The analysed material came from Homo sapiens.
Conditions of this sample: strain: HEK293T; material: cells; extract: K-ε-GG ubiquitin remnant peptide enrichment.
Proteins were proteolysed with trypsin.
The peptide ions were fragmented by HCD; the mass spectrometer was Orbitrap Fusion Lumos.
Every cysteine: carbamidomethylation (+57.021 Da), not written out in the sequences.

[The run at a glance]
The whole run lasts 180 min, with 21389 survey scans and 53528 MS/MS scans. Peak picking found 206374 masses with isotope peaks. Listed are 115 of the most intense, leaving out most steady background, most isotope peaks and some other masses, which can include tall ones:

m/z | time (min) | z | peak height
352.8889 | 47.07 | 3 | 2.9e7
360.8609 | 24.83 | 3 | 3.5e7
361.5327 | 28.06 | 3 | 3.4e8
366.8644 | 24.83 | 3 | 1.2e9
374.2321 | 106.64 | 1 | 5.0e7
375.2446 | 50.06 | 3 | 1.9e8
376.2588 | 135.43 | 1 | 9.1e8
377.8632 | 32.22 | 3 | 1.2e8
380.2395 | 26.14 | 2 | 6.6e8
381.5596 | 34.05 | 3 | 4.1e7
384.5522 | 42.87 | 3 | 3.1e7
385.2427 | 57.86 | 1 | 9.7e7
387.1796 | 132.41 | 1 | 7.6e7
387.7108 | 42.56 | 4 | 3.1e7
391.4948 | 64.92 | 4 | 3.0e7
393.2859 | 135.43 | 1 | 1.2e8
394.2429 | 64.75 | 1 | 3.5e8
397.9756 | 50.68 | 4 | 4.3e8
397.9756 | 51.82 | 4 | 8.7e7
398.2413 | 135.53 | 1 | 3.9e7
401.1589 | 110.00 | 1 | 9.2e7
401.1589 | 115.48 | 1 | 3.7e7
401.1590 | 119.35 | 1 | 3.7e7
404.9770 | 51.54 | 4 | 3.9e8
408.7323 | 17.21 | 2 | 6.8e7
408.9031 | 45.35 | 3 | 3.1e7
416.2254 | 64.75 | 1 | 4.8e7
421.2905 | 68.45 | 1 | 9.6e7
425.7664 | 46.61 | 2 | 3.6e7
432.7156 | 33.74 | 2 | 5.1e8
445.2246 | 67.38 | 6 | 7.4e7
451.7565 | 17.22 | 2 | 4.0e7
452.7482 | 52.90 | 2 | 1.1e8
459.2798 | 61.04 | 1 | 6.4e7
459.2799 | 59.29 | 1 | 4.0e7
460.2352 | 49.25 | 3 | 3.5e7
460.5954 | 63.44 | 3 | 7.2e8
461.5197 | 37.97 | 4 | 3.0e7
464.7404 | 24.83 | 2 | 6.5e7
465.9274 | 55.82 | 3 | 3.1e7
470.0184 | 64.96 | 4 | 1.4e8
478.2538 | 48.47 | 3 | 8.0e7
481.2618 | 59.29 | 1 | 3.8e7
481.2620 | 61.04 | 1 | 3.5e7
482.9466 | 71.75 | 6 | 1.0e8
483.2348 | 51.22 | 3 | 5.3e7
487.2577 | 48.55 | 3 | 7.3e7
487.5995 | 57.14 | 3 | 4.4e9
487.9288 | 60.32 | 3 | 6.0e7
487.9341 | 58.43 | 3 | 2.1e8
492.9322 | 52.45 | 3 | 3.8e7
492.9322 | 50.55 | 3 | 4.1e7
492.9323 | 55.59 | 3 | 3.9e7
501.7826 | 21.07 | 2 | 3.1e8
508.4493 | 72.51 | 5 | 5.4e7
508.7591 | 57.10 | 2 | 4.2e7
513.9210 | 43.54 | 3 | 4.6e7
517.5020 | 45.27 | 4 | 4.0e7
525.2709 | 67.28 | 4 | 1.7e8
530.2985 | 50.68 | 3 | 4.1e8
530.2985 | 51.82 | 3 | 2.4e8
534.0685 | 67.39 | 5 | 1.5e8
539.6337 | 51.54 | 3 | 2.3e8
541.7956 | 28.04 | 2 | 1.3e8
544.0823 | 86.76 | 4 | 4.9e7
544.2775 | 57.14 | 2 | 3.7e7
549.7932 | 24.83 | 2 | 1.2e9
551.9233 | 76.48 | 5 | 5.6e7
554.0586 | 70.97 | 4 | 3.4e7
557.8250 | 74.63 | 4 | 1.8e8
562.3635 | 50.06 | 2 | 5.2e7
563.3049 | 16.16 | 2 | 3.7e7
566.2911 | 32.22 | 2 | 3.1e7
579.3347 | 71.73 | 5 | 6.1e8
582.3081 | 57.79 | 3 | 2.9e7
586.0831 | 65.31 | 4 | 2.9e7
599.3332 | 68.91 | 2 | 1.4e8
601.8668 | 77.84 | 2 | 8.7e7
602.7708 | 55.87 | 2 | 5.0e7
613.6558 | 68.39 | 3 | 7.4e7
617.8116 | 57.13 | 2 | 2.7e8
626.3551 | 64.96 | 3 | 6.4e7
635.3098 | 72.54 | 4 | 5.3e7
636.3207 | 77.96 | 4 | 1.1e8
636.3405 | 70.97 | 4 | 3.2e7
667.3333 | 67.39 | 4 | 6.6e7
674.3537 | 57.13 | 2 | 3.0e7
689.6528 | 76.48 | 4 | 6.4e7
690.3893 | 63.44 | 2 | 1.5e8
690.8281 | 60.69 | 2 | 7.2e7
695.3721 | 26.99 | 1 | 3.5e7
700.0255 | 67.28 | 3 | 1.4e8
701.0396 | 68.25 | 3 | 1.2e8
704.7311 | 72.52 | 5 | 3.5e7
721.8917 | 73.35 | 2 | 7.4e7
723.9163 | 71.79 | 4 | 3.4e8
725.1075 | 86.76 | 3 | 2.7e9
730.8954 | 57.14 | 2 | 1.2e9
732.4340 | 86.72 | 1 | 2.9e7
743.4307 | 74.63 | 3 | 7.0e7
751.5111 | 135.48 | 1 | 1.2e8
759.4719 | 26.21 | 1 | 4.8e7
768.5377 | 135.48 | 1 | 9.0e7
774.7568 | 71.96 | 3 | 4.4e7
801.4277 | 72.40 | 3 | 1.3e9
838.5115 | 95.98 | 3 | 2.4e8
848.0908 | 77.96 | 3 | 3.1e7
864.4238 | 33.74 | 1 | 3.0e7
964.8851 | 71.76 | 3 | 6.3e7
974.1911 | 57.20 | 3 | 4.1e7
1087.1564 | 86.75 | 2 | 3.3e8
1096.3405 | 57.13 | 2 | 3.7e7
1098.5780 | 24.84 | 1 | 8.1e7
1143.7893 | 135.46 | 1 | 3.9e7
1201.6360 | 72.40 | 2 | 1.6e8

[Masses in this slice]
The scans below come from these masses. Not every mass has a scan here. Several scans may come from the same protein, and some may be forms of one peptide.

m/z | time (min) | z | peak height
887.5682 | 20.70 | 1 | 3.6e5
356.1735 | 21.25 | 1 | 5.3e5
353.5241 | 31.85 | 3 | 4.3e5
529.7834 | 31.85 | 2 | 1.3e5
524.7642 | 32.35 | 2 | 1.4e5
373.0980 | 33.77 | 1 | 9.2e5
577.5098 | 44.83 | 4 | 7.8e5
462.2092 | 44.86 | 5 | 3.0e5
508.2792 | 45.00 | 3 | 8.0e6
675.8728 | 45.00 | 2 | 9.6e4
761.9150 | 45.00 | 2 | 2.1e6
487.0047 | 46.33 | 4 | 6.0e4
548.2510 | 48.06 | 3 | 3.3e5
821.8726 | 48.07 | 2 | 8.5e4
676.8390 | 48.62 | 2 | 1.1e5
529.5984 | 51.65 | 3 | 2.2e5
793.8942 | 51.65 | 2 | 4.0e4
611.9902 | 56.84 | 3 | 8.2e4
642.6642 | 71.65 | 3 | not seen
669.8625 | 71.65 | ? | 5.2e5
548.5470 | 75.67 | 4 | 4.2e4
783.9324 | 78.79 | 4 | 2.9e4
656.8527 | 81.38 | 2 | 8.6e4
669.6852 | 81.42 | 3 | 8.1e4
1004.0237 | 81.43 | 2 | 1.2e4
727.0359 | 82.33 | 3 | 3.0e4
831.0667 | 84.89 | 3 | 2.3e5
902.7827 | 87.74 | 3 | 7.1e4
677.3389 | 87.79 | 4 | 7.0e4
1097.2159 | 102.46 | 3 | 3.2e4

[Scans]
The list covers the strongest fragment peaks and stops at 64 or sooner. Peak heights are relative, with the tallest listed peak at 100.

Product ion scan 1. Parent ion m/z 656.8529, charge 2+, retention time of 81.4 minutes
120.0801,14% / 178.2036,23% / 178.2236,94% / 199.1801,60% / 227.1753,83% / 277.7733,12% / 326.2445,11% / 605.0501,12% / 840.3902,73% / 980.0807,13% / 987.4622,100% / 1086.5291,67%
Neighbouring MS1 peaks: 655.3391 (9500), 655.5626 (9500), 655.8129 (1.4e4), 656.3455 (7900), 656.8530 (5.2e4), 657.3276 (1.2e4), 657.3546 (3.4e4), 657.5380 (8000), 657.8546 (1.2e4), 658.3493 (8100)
Ranking:
  LLVFGGMVEYGK (confidence 0.90)
Source protein: Host cell factor 1 (HCFC1, P51610)
Assignments: y8 (840.3902); y9 +F (987.4622); y10 +V (1086.5291); b2 +LL (227.1753); b3 +V (326.2445); a2 (199.1801); F immonium (120.0801)

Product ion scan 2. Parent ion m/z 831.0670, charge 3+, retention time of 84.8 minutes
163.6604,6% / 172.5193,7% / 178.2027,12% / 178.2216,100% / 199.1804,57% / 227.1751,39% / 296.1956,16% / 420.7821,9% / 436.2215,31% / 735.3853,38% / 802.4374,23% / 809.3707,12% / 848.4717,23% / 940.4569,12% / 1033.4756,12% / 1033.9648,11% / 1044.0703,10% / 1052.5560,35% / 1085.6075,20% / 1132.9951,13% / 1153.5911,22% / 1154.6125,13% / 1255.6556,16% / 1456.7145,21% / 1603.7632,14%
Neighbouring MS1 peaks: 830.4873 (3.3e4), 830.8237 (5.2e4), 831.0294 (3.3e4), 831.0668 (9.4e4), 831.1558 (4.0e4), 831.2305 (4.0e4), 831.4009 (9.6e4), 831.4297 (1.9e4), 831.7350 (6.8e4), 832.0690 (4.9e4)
Ranking:
  LLAEMDSQFDSTTGFLGK[+114.0429]TMGK (confidence 0.90)
Source protein: BET1 homolog (BET1, O15155)
Assignments: y4 (436.2215); y6 +GK[+114.0429] (735.3853); y7 +L (848.4717); y9 +GF (1052.5560); y10 +T (1153.5911); y13 +DST (1456.7145); y14 +F (1603.7632); y20++ (1132.9951); b2 +LL (227.1751); a2 (199.1804)

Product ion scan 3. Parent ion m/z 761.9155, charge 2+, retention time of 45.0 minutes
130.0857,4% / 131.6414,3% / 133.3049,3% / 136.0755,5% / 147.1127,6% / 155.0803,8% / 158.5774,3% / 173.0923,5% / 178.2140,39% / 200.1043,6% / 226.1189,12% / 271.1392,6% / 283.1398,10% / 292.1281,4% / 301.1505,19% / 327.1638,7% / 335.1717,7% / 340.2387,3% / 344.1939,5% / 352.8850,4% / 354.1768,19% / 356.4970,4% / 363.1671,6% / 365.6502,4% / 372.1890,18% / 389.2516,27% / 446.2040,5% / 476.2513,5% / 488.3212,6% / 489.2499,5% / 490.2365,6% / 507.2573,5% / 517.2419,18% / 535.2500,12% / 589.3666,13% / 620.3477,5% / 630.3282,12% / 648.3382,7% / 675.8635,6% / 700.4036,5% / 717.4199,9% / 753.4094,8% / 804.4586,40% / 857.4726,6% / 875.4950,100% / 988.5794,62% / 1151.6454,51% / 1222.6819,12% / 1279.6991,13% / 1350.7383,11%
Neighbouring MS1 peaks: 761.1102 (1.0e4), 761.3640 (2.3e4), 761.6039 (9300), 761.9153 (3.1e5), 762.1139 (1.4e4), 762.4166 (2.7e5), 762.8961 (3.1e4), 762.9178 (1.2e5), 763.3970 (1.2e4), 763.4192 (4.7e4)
Ranking:
  ATAGAYIASQTVK[+114.0429]K (confidence 0.99)
Source protein: Proteasome subunit beta type-5 (PSMB5, P28074)
Assignments: y1 +K (147.1127); y2 +K[+114.0429] (389.2516); y3 +V (488.3212); y4 +T (589.3666); y5 +Q (717.4199); y6 +S (804.4586); y7 +A (875.4950); y8 +I (988.5794); y9 +Y (1151.6454); y10 +A (1222.6819); y11 +G (1279.6991); y12 +A (1350.7383); b2 +AT (173.0923); b4 +AG (301.1505); b5 +A (372.1890); b6 +Y (535.2500); b7 +I (648.3382); y1-NH3 (130.0857); y5-NH3 (700.4036); b2-H2O (155.0803); b3-H2O (226.1189); b4-H2O (283.1398); b5-H2O (354.1768); b6-H2O (517.2419); b7-H2O (630.3282); a5 (344.1939); a6 (507.2573); precursor-NH3++ (753.4094); internal-AGA (200.1043); internal-GAY (292.1281); internal-AGAY (363.1671); Y immonium (136.0755)

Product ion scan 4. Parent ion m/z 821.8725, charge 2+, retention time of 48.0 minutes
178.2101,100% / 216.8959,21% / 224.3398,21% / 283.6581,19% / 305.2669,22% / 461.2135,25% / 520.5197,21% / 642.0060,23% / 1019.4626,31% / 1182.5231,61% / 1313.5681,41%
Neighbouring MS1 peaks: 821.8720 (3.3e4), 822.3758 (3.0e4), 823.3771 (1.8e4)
Ranking:
  K[+114.0429]SMYEEEINETR (confidence 0.90)
Source protein: Lamin-B1 (LMNB1, P20700)
Assignments: y8 (1019.4626); y9 +Y (1182.5231); y10 +M (1313.5681); b3 +K[+114.0429]SM (461.2135)

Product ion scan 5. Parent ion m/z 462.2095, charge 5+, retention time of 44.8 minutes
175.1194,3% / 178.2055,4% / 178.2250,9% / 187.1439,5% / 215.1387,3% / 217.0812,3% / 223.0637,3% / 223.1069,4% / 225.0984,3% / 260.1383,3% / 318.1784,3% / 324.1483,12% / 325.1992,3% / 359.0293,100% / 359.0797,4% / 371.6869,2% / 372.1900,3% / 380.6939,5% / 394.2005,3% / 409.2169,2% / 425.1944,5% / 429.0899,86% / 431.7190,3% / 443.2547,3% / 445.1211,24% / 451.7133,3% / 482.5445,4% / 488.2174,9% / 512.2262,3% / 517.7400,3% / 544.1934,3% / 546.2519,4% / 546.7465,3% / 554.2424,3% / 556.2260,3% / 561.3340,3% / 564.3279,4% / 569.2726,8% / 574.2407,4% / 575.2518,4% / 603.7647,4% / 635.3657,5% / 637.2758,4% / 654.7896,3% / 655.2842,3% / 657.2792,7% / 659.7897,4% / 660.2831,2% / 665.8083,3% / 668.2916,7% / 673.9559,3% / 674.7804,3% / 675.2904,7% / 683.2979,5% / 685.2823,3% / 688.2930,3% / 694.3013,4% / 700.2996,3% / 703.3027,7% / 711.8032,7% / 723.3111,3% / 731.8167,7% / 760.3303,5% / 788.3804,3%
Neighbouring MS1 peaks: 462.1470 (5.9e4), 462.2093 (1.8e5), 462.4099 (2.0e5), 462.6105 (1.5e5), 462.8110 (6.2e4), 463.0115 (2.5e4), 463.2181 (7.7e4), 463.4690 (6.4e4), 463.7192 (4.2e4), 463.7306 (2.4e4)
Ranking:
  LTWHSYPSEDDDKKDDK[+114.0429]N (confidence 0.55)
  LTWHSYPSEDDDKK[+114.0429]DDKN (confidence 0.20)
  LTWHSYPSEDDDK[+114.0429]KDDKN (confidence 0.15)
The peaks do not settle the modification site.
Source protein: Chromobox protein homolog 1 (CBX1, P83916)
Assignments under the best match: y8++ (546.2519); y9++ +D (603.7647); y10++ +E (668.2916); y11++ +S (711.8032); y12++ +P (760.3303); b2 +LT (215.1387); b6 (788.3804); b11-H2O++ (657.2792); a2 (187.1439)

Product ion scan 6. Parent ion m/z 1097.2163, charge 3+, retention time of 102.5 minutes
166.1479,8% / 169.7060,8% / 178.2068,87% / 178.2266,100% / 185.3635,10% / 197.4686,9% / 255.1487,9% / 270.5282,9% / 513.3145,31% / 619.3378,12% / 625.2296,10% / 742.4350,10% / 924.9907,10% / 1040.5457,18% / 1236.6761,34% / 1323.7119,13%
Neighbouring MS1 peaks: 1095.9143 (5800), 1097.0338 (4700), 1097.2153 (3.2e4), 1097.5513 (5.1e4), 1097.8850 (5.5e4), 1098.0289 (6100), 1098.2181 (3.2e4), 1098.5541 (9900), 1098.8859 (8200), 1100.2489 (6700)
Ranking:
  MLK[+114.0429]DAFSLLAYSDPWNSPVGNQLDPIQR (confidence 0.60)
  something else (confidence 0.40)
Source protein: Ran-binding protein 9 (RANBP9, Q96S59), if the peptide is right
Assignments: y4 (513.3145); y9 (1040.5457); y11 +PV (1236.6761); y12 +S (1323.7119)

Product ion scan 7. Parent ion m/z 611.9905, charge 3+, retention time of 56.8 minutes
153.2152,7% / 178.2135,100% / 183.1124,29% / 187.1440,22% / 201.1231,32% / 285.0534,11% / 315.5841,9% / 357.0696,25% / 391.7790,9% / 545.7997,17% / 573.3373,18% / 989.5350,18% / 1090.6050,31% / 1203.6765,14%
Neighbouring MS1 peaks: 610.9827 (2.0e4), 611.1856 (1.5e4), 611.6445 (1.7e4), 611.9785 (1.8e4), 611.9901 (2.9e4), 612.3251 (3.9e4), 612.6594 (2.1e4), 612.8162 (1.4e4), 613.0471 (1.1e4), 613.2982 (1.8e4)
Ranking:
  EVSDSLLTSSK[+114.0429]GQLQK (confidence 0.90)
Source protein: Perilipin-2 (PLIN2, Q99541)
Assignments: y5 (573.3373); y8 +SSK[+114.0429] (989.5350); y9 +T (1090.6050); y9++ (545.7997); y10 +L (1203.6765); a2 (201.1231)

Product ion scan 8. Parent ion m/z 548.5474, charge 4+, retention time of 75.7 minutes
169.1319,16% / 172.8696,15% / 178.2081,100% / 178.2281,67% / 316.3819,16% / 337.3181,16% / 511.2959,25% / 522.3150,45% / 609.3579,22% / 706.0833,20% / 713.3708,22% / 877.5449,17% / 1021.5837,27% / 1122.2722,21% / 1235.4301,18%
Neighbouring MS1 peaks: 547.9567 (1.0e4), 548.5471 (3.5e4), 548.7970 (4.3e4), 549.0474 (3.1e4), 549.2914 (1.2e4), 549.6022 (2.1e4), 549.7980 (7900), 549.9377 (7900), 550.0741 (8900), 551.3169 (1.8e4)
Ranking:
  QSMTLNLADPVGSLK[+114.0429]PHLR (confidence 0.60)
  something else (confidence 0.40)
Source protein: Transcription factor Jun (JUN, P05412), if the peptide is right
Assignments: y4 (522.3150); y6 +LK[+114.0429] (877.5449); y8 +GS (1021.5837); y8++ (511.2959); y10++ +PV (609.3579)

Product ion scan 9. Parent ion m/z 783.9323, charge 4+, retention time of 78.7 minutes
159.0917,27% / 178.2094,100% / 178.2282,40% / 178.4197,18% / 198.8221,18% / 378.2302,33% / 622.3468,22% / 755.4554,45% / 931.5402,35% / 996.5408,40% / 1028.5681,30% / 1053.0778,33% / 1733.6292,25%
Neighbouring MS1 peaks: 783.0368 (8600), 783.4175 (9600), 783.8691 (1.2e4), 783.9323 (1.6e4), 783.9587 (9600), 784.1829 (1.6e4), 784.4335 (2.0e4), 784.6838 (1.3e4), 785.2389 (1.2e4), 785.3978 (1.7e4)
Ranking:
  EDPPRPTPRPPPSAALLAGALWSPGLAK[+114.0429]R (confidence 0.60)
  something else (confidence 0.40)
Source protein: Pleckstrin homology domain-containing family H member 3 (PLEKHH3, Q7Z736), if the peptide is right
Assignments: y6 (755.4554); y6++ (378.2302); y8 +WS (1028.5681); b20++ (996.5408); b21++ +L (1053.0778); W immonium (159.0917)

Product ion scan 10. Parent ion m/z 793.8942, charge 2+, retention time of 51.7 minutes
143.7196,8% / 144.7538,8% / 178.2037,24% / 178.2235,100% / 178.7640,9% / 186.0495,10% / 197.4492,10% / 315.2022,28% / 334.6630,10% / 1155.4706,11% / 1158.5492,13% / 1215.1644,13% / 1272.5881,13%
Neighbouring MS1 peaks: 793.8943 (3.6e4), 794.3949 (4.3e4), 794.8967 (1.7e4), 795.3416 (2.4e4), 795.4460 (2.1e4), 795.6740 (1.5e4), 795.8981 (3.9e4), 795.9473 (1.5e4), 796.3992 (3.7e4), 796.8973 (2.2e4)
Ranking:
  WK[+114.0429]NSDEADLVPAK (confidence 0.60)
  something else (confidence 0.40)
Source protein: Chromobox protein homolog 1 (CBX1, P83916), if the peptide is right
Assignments: y3 +PAK (315.2022); y11 (1158.5492); b10 (1272.5881)

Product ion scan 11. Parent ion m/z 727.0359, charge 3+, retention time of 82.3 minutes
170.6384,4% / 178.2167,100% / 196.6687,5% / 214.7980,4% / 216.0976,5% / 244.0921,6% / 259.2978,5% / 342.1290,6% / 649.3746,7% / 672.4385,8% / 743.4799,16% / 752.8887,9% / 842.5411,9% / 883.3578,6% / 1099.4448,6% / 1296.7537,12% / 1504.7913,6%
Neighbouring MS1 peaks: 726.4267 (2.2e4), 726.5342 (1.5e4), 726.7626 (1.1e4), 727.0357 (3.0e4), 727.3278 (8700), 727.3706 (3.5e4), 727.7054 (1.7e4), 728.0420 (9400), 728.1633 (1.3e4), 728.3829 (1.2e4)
Ranking:
  NEYFEAEPEDLVAGIK[+114.0429]IK (confidence 0.90)
Source protein: Phospholipid-transporting ATPase ABCA3 (ABCA3, Q99758)
Assignments: y5 (672.4385); y6 +A (743.4799); y7 +V (842.5411); y11 (1296.7537); b2 +NE (244.0921); b7 (883.3578); a2 (216.0976); internal-PED (342.1290)

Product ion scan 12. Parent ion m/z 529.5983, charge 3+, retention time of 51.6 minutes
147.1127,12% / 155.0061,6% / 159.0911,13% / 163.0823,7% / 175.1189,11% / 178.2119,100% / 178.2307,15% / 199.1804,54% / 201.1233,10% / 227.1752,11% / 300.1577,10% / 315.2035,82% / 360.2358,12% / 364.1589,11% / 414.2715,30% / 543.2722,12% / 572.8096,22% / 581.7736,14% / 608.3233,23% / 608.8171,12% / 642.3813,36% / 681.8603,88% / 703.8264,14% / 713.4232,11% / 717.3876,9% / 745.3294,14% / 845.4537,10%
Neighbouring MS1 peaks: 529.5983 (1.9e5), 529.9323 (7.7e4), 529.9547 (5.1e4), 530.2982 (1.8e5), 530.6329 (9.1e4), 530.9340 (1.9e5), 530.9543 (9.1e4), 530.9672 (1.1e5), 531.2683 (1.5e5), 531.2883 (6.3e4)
Ranking:
  WK[+114.0429]NSDEADLVPAK (confidence 0.99)
Source protein: Chromobox protein homolog 1 (CBX1, P83916)
Assignments: y1 +K (147.1127); y3 +PA (315.2035); y4 +V (414.2715); y6 +DL (642.3813); y7 +A (713.4232); b3 +WK[+114.0429]N (543.2722); b5 +SD (745.3294); y2-NH3 (201.1233); b5-H2O++ (364.1589); internal-ADL (300.1577); W immonium (159.0911)

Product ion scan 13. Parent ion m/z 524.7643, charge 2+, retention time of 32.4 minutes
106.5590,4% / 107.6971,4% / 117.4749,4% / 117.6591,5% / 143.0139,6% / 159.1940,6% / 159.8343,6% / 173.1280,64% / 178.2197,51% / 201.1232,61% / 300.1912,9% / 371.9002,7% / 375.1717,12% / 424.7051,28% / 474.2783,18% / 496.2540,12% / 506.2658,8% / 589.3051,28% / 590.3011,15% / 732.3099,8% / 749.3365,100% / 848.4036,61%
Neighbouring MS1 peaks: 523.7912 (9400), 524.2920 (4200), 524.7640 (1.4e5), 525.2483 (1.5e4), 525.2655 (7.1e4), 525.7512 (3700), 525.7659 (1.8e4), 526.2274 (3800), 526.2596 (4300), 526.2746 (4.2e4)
Ranking:
  SLVCDGK[+114.0429]R (confidence 0.99)
Source protein: Short transient receptor potential channel 4-associated protein (TRPC4AP, Q8TEL6)
Assignments: y3 +GK[+114.0429]R (474.2783); y4 +D (589.3051); y5 +C (749.3365); y5++ (375.1717); y6 +V (848.4036); y6++ (424.7051); b2 +SL (201.1232); b3 +V (300.1912); y5-NH3 (732.3099); a2 (173.1280)

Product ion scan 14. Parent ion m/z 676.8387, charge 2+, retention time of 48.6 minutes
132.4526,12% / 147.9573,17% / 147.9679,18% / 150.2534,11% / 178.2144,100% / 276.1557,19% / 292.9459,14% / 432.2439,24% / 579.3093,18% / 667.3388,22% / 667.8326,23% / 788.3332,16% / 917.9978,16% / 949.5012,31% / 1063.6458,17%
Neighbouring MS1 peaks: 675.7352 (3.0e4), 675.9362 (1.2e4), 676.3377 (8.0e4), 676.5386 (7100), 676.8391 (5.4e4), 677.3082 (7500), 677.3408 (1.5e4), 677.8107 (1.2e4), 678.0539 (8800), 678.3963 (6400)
Ranking: unassigned

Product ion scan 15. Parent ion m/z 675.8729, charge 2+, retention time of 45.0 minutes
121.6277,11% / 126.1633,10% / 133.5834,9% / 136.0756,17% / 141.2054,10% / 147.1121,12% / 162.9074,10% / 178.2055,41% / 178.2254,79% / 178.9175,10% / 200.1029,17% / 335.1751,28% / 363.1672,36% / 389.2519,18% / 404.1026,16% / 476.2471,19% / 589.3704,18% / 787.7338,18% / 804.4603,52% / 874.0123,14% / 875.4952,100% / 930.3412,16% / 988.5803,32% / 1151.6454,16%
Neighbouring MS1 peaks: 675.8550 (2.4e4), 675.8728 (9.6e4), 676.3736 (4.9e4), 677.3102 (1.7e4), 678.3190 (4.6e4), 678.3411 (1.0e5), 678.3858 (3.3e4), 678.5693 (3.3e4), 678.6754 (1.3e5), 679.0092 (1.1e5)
Relative to scan 3, the neutral mass is about 172.09 Da lighter. The two peak together, so the shorter may have broken off the longer in the ion source. Shared peaks include that scan's y1, y2, y4, y6, y7, y8 and y9. Shifted by that mass: that scan's b5 to 200.1029 (b3 here), b6 to 363.1672 (b4 here), b7 to 476.2471 (b5 here).
Ranking:
  AGAYIASQTVK[+114.0429]K (confidence 0.95)
Source protein: Proteasome subunit beta type-5 (PSMB5, P28074)
Assignments: y1 +K (147.1121); y2 +K[+114.0429] (389.2519); y4 +TV (589.3704); y6 +SQ (804.4603); y7 +A (875.4952); y8 +I (988.5803); y9 +Y (1151.6454); b3 +AGA (200.1029); b4 +Y (363.1672); b5 +I (476.2471); a4 (335.1751); Y immonium (136.0756)

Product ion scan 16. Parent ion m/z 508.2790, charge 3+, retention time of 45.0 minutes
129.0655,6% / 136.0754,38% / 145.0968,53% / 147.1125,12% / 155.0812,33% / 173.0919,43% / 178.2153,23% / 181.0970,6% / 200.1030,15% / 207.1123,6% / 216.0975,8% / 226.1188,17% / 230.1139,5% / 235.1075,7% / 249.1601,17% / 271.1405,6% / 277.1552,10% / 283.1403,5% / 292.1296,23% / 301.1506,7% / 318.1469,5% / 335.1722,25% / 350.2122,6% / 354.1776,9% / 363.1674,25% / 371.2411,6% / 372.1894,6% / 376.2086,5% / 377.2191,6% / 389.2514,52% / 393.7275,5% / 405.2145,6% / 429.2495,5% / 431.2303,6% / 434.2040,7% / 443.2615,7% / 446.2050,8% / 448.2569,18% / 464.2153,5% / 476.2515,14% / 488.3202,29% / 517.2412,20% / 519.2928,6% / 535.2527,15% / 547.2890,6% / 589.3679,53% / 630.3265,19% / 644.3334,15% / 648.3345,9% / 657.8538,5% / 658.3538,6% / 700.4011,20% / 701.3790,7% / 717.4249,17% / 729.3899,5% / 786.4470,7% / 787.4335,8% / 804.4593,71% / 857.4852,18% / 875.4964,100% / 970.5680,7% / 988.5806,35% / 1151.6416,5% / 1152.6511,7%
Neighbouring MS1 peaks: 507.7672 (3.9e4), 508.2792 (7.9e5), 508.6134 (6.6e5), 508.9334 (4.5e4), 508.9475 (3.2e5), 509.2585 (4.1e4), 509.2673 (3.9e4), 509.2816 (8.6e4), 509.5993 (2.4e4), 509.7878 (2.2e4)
The same neutral mass as scan 3, at another charge and at about the same time. The peaks in common include scan 3's y2, y3, y4, y5, y6, y7, y8 and y9.
Ranking:
  ATAGAYIASQTVK[+114.0429]K (confidence 0.99)
Source protein: Proteasome subunit beta type-5 (PSMB5, P28074)
Assignments: y1 +K (147.1125); y2 +K[+114.0429] (389.2514); y3 +V (488.3202); y4 +T (589.3679); y5 +Q (717.4249); y6 +S (804.4593); y7 +A (875.4964); y8 +I (988.5806); y9 +Y (1151.6416); b2 +AT (173.0919); b4 +AG (301.1506); b5 +A (372.1894); b6 +Y (535.2527); b7 +I (648.3345); y2-H2O (371.2411); y5-NH3 (700.4011); y5-H2O++ (350.2122); y6-H2O (786.4470); y6-NH3 (787.4335); y6-H2O++ (393.7275); y7-H2O (857.4852); y7-H2O++ (429.2495); y8-H2O (970.5680); b2-H2O (155.0812); b3-H2O (226.1188); b4-H2O (283.1403); b5-H2O (354.1776); b6-H2O (517.2412); b7-H2O (630.3265); a2 (145.0968); internal-AG (129.0655); internal-AGA (200.1030); internal-AY-CO (207.1123); internal-SQ (216.0975); internal-QT (230.1139); internal-AY (235.1075); internal-YI-CO (249.1601); internal-YI (277.1552); internal-GAY (292.1296); internal-AGAY (363.1674); internal-GAYI (405.2145); internal-TVK[+114.0429] (443.2615); Y immonium (136.0754); y9 M+1 (1152.6511)

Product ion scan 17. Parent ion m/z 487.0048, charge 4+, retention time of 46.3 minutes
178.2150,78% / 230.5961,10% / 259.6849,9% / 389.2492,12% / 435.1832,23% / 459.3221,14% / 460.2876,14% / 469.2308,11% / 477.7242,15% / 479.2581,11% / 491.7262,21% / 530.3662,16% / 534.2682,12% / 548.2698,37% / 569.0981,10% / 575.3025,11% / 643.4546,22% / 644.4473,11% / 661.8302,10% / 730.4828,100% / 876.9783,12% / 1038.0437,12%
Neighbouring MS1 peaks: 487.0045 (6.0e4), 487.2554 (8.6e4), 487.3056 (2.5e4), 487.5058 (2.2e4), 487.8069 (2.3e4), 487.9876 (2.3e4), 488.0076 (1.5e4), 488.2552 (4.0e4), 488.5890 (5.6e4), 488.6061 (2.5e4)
Ranking:
  CKAEHDQLLLNYAK[+114.0429]K (confidence 0.80)
  CKAEHDQLLLNYAKK[+114.0429] (confidence 0.10)
The peaks do not settle the modification site.
Source protein: Lamin-B1 (LMNB1, P20700)
Assignments under the best match: y2 +K[+114.0429]K (389.2492); y3 +A (460.2876); b7++ (435.1832); b8++ +L (491.7262); b9++ +L (548.2698); b11++ +LN (661.8302)

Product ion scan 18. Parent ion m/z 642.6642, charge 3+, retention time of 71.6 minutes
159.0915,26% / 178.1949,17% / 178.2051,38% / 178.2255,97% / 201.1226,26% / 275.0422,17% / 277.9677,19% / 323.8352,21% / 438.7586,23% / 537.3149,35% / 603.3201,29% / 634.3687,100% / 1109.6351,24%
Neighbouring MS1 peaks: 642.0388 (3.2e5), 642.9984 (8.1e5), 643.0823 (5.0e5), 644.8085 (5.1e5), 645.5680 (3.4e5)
Ranking:
  DLWYLETEK[+114.0429]PPPPAR (confidence 0.60)
  something else (confidence 0.40)
Source protein: Host cell factor 1 (HCFC1, P51610), if the peptide is right
Assignments: y5 (537.3149); y6 +P (634.3687); y7++ +K[+114.0429] (438.7586); a2 (201.1226); W immonium (159.0915)

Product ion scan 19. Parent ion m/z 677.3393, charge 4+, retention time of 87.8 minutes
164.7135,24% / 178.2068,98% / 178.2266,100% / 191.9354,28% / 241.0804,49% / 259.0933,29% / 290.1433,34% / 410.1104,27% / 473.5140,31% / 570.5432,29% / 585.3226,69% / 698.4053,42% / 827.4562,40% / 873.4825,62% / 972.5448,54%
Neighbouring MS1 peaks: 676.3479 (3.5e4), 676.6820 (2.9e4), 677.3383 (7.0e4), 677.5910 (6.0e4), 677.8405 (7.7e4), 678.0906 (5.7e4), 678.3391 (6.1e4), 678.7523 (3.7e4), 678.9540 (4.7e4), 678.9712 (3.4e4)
Ranking:
  KVEEVLEEEEEEYVVEK[+114.0429]VLDR (confidence 0.90)
Source protein: Chromobox protein homolog 1 (CBX1, P83916)
Assignments: y2 +DR (290.1433); y6 (873.4825); y7 +V (972.5448); b5 (585.3226); b6 +L (698.4053); b7 +E (827.4562); internal-EE-H2O (241.0804); internal-EE (259.0933)

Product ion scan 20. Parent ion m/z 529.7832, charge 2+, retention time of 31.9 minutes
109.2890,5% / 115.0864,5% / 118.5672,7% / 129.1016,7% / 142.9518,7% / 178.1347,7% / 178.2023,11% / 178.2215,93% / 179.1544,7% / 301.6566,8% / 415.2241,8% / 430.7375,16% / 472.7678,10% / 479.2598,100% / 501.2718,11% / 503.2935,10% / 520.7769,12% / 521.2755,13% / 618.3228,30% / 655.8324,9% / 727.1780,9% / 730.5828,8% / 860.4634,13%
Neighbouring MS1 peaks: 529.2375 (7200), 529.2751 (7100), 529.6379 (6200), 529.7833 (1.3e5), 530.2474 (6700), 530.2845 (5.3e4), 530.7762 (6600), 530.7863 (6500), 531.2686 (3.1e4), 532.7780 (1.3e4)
Ranking:
  TPK[+114.0429]DAASVR (confidence 0.99)
Source protein: Ran-binding protein 9 (RANBP9, Q96S59)
Assignments: y5 (503.2935); y6 +D (618.3228); y7 +K[+114.0429] (860.4634); y7++ (430.7375); y8++ +P (479.2598); y4-NH3 (415.2241); precursor-H2O++ (520.7769); precursor-NH3++ (521.2755)

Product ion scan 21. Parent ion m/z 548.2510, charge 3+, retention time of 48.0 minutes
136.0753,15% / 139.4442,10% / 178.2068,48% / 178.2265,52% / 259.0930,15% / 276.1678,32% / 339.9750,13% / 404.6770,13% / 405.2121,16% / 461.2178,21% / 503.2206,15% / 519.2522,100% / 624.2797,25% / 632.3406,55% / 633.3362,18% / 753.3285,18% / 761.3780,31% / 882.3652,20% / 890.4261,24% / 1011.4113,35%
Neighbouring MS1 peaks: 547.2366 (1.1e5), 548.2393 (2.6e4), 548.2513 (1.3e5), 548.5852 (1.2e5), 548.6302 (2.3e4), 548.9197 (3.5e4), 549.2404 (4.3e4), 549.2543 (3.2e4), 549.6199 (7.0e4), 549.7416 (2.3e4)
Ranking:
  K[+114.0429]SMYEEEINETR (confidence 0.99)
Source protein: Lamin-B1 (LMNB1, P20700)
Assignments: y2 +TR (276.1678); y3 +E (405.2121); y4 +N (519.2522); y5 +I (632.3406); y6 +E (761.3780); y7 +E (890.4261); b3 +K[+114.0429]SM (461.2178); b4 +Y (624.2797); b5 +E (753.3285); b6 +E (882.3652); b7 +E (1011.4113); internal-EE (259.0930); Y immonium (136.0753)

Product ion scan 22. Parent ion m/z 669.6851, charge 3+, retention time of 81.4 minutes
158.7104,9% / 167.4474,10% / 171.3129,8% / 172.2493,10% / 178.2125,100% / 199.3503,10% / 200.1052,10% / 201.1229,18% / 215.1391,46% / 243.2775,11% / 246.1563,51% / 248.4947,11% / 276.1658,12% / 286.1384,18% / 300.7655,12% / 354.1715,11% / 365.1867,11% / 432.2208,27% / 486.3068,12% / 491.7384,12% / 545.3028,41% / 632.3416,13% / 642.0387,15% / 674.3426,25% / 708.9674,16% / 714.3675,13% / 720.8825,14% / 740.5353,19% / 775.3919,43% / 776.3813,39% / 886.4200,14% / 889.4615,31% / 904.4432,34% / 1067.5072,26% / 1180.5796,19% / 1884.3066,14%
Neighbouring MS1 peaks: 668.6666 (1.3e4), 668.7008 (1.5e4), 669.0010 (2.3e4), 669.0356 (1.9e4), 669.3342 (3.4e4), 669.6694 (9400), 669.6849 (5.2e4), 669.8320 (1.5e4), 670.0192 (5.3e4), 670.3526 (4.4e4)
Ranking:
  ELTGLK[+114.0429]ALYETELADAR (confidence 0.99)
Source protein: Lamin-B1 (LMNB1, P20700)
Assignments: y2 +AR (246.1563); y4 +AD (432.2208); y5 +L (545.3028); y6 +E (674.3426); y7 +T (775.3919); y8 +E (904.4432); y9 +Y (1067.5072); y10 +L (1180.5796); y8-H2O (886.4200); a2 (215.1391)

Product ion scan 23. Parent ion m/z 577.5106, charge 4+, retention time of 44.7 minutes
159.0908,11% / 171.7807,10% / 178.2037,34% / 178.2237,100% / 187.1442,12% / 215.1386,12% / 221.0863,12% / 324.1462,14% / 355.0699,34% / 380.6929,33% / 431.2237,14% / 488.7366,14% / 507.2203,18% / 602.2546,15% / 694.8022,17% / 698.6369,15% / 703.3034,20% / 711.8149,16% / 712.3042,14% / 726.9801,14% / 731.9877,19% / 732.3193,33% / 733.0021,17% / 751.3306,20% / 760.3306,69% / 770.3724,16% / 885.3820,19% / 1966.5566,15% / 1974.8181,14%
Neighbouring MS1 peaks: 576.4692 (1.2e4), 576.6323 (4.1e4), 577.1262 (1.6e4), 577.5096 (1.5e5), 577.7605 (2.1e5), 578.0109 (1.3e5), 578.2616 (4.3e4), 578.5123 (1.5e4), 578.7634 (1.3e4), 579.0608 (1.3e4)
Ranking:
  LTWHSYPSEDDDK[+114.0429]KDDKN (confidence 0.45)
  LTWHSYPSEDDDKK[+114.0429]DDKN (confidence 0.25)
  LTWHSYPSEDDDKKDDK[+114.0429]N (confidence 0.20)
The peaks do not settle the modification site.
Source protein: Chromobox protein homolog 1 (CBX1, P83916)
Assignments under the best match: y6++ (431.2237); y7++ +D (488.7366); y11++ (711.8149); y12++ +P (760.3306); y12+++ (507.2203); y14++ +SY (885.3820); y17+++ +TWH (731.9877); b2 +LT (215.1386); y12-H2O++ (751.3306); b6-H2O (770.3724); a2 (187.1442); W immonium (159.0908); y17+++ M+1 (732.3193)

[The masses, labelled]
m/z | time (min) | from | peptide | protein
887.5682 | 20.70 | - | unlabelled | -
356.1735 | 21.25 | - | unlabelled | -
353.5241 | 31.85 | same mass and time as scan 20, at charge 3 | TPK[+114.0429]DAASVR | RANBP9
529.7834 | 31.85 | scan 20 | TPK[+114.0429]DAASVR | RANBP9
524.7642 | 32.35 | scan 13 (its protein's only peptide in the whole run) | SLVCDGK[+114.0429]R | TRPC4AP (rests on one peptide)
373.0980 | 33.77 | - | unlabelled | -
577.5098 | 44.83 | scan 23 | LTWHSYPSEDDDK[+114.0429]KDDKN (site uncertain) | CBX1
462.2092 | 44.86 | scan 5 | LTWHSYPSEDDDKKDDK[+114.0429]N (site uncertain) | CBX1
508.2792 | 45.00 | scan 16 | ATAGAYIASQTVK[+114.0429]K | PSMB5
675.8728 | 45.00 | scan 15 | AGAYIASQTVK[+114.0429]K | PSMB5
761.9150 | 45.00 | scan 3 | ATAGAYIASQTVK[+114.0429]K | PSMB5
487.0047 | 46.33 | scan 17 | CKAEHDQLLLNYAK[+114.0429]K (site uncertain) | LMNB1
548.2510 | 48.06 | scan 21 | K[+114.0429]SMYEEEINETR | LMNB1
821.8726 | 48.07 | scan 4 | K[+114.0429]SMYEEEINETR | LMNB1
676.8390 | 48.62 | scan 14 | unlabelled | -
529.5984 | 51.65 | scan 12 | WK[+114.0429]NSDEADLVPAK | CBX1
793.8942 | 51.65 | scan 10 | WK[+114.0429]NSDEADLVPAK (uncertain) | CBX1, if the peptide is right
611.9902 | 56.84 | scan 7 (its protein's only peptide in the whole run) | EVSDSLLTSSK[+114.0429]GQLQK | PLIN2 (rests on one peptide)
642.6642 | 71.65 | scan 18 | DLWYLETEK[+114.0429]PPPPAR (uncertain) | HCFC1, if the peptide is right
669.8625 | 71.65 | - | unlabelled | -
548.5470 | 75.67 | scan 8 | QSMTLNLADPVGSLK[+114.0429]PHLR (uncertain) | JUN, if the peptide is right
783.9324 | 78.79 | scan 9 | EDPPRPTPRPPPSAALLAGALWSPGLAK[+114.0429]R (uncertain) | PLEKHH3, if the peptide is right
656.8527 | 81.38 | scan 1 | LLVFGGMVEYGK | HCFC1
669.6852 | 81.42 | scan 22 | ELTGLK[+114.0429]ALYETELADAR | LMNB1
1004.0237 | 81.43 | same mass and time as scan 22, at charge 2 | ELTGLK[+114.0429]ALYETELADAR | LMNB1
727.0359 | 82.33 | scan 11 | NEYFEAEPEDLVAGIK[+114.0429]IK | ABCA3
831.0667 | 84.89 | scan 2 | LLAEMDSQFDSTTGFLGK[+114.0429]TMGK | BET1
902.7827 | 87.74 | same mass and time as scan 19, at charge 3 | KVEEVLEEEEEEYVVEK[+114.0429]VLDR | CBX1
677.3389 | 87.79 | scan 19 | KVEEVLEEEEEEYVVEK[+114.0429]VLDR | CBX1
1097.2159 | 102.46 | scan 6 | MLK[+114.0429]DAFSLLAYSDPWNSPVGNQLDPIQR (uncertain) | RANBP9, if the peptide is right

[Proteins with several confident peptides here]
- Scans 3, 15 and 16: 2 peptides of Proteasome subunit beta type-5 (PSMB5, P28074). These scans cover residues 79-92 of its 263 residues.
- Scans 4, 17, 21 and 22: 3 peptides of Lamin-B1 (LMNB1, P20700). These scans cover residues 74-90, 110-124 and 209-220 of its 586 residues.
- Scans 5, 12, 19 and 23: 3 peptides of Chromobox protein homolog 1 (CBX1, P83916). These scans cover residues 9-29, 138-150 and 168-185 of its 185 residues. Scan 10 may belong here too.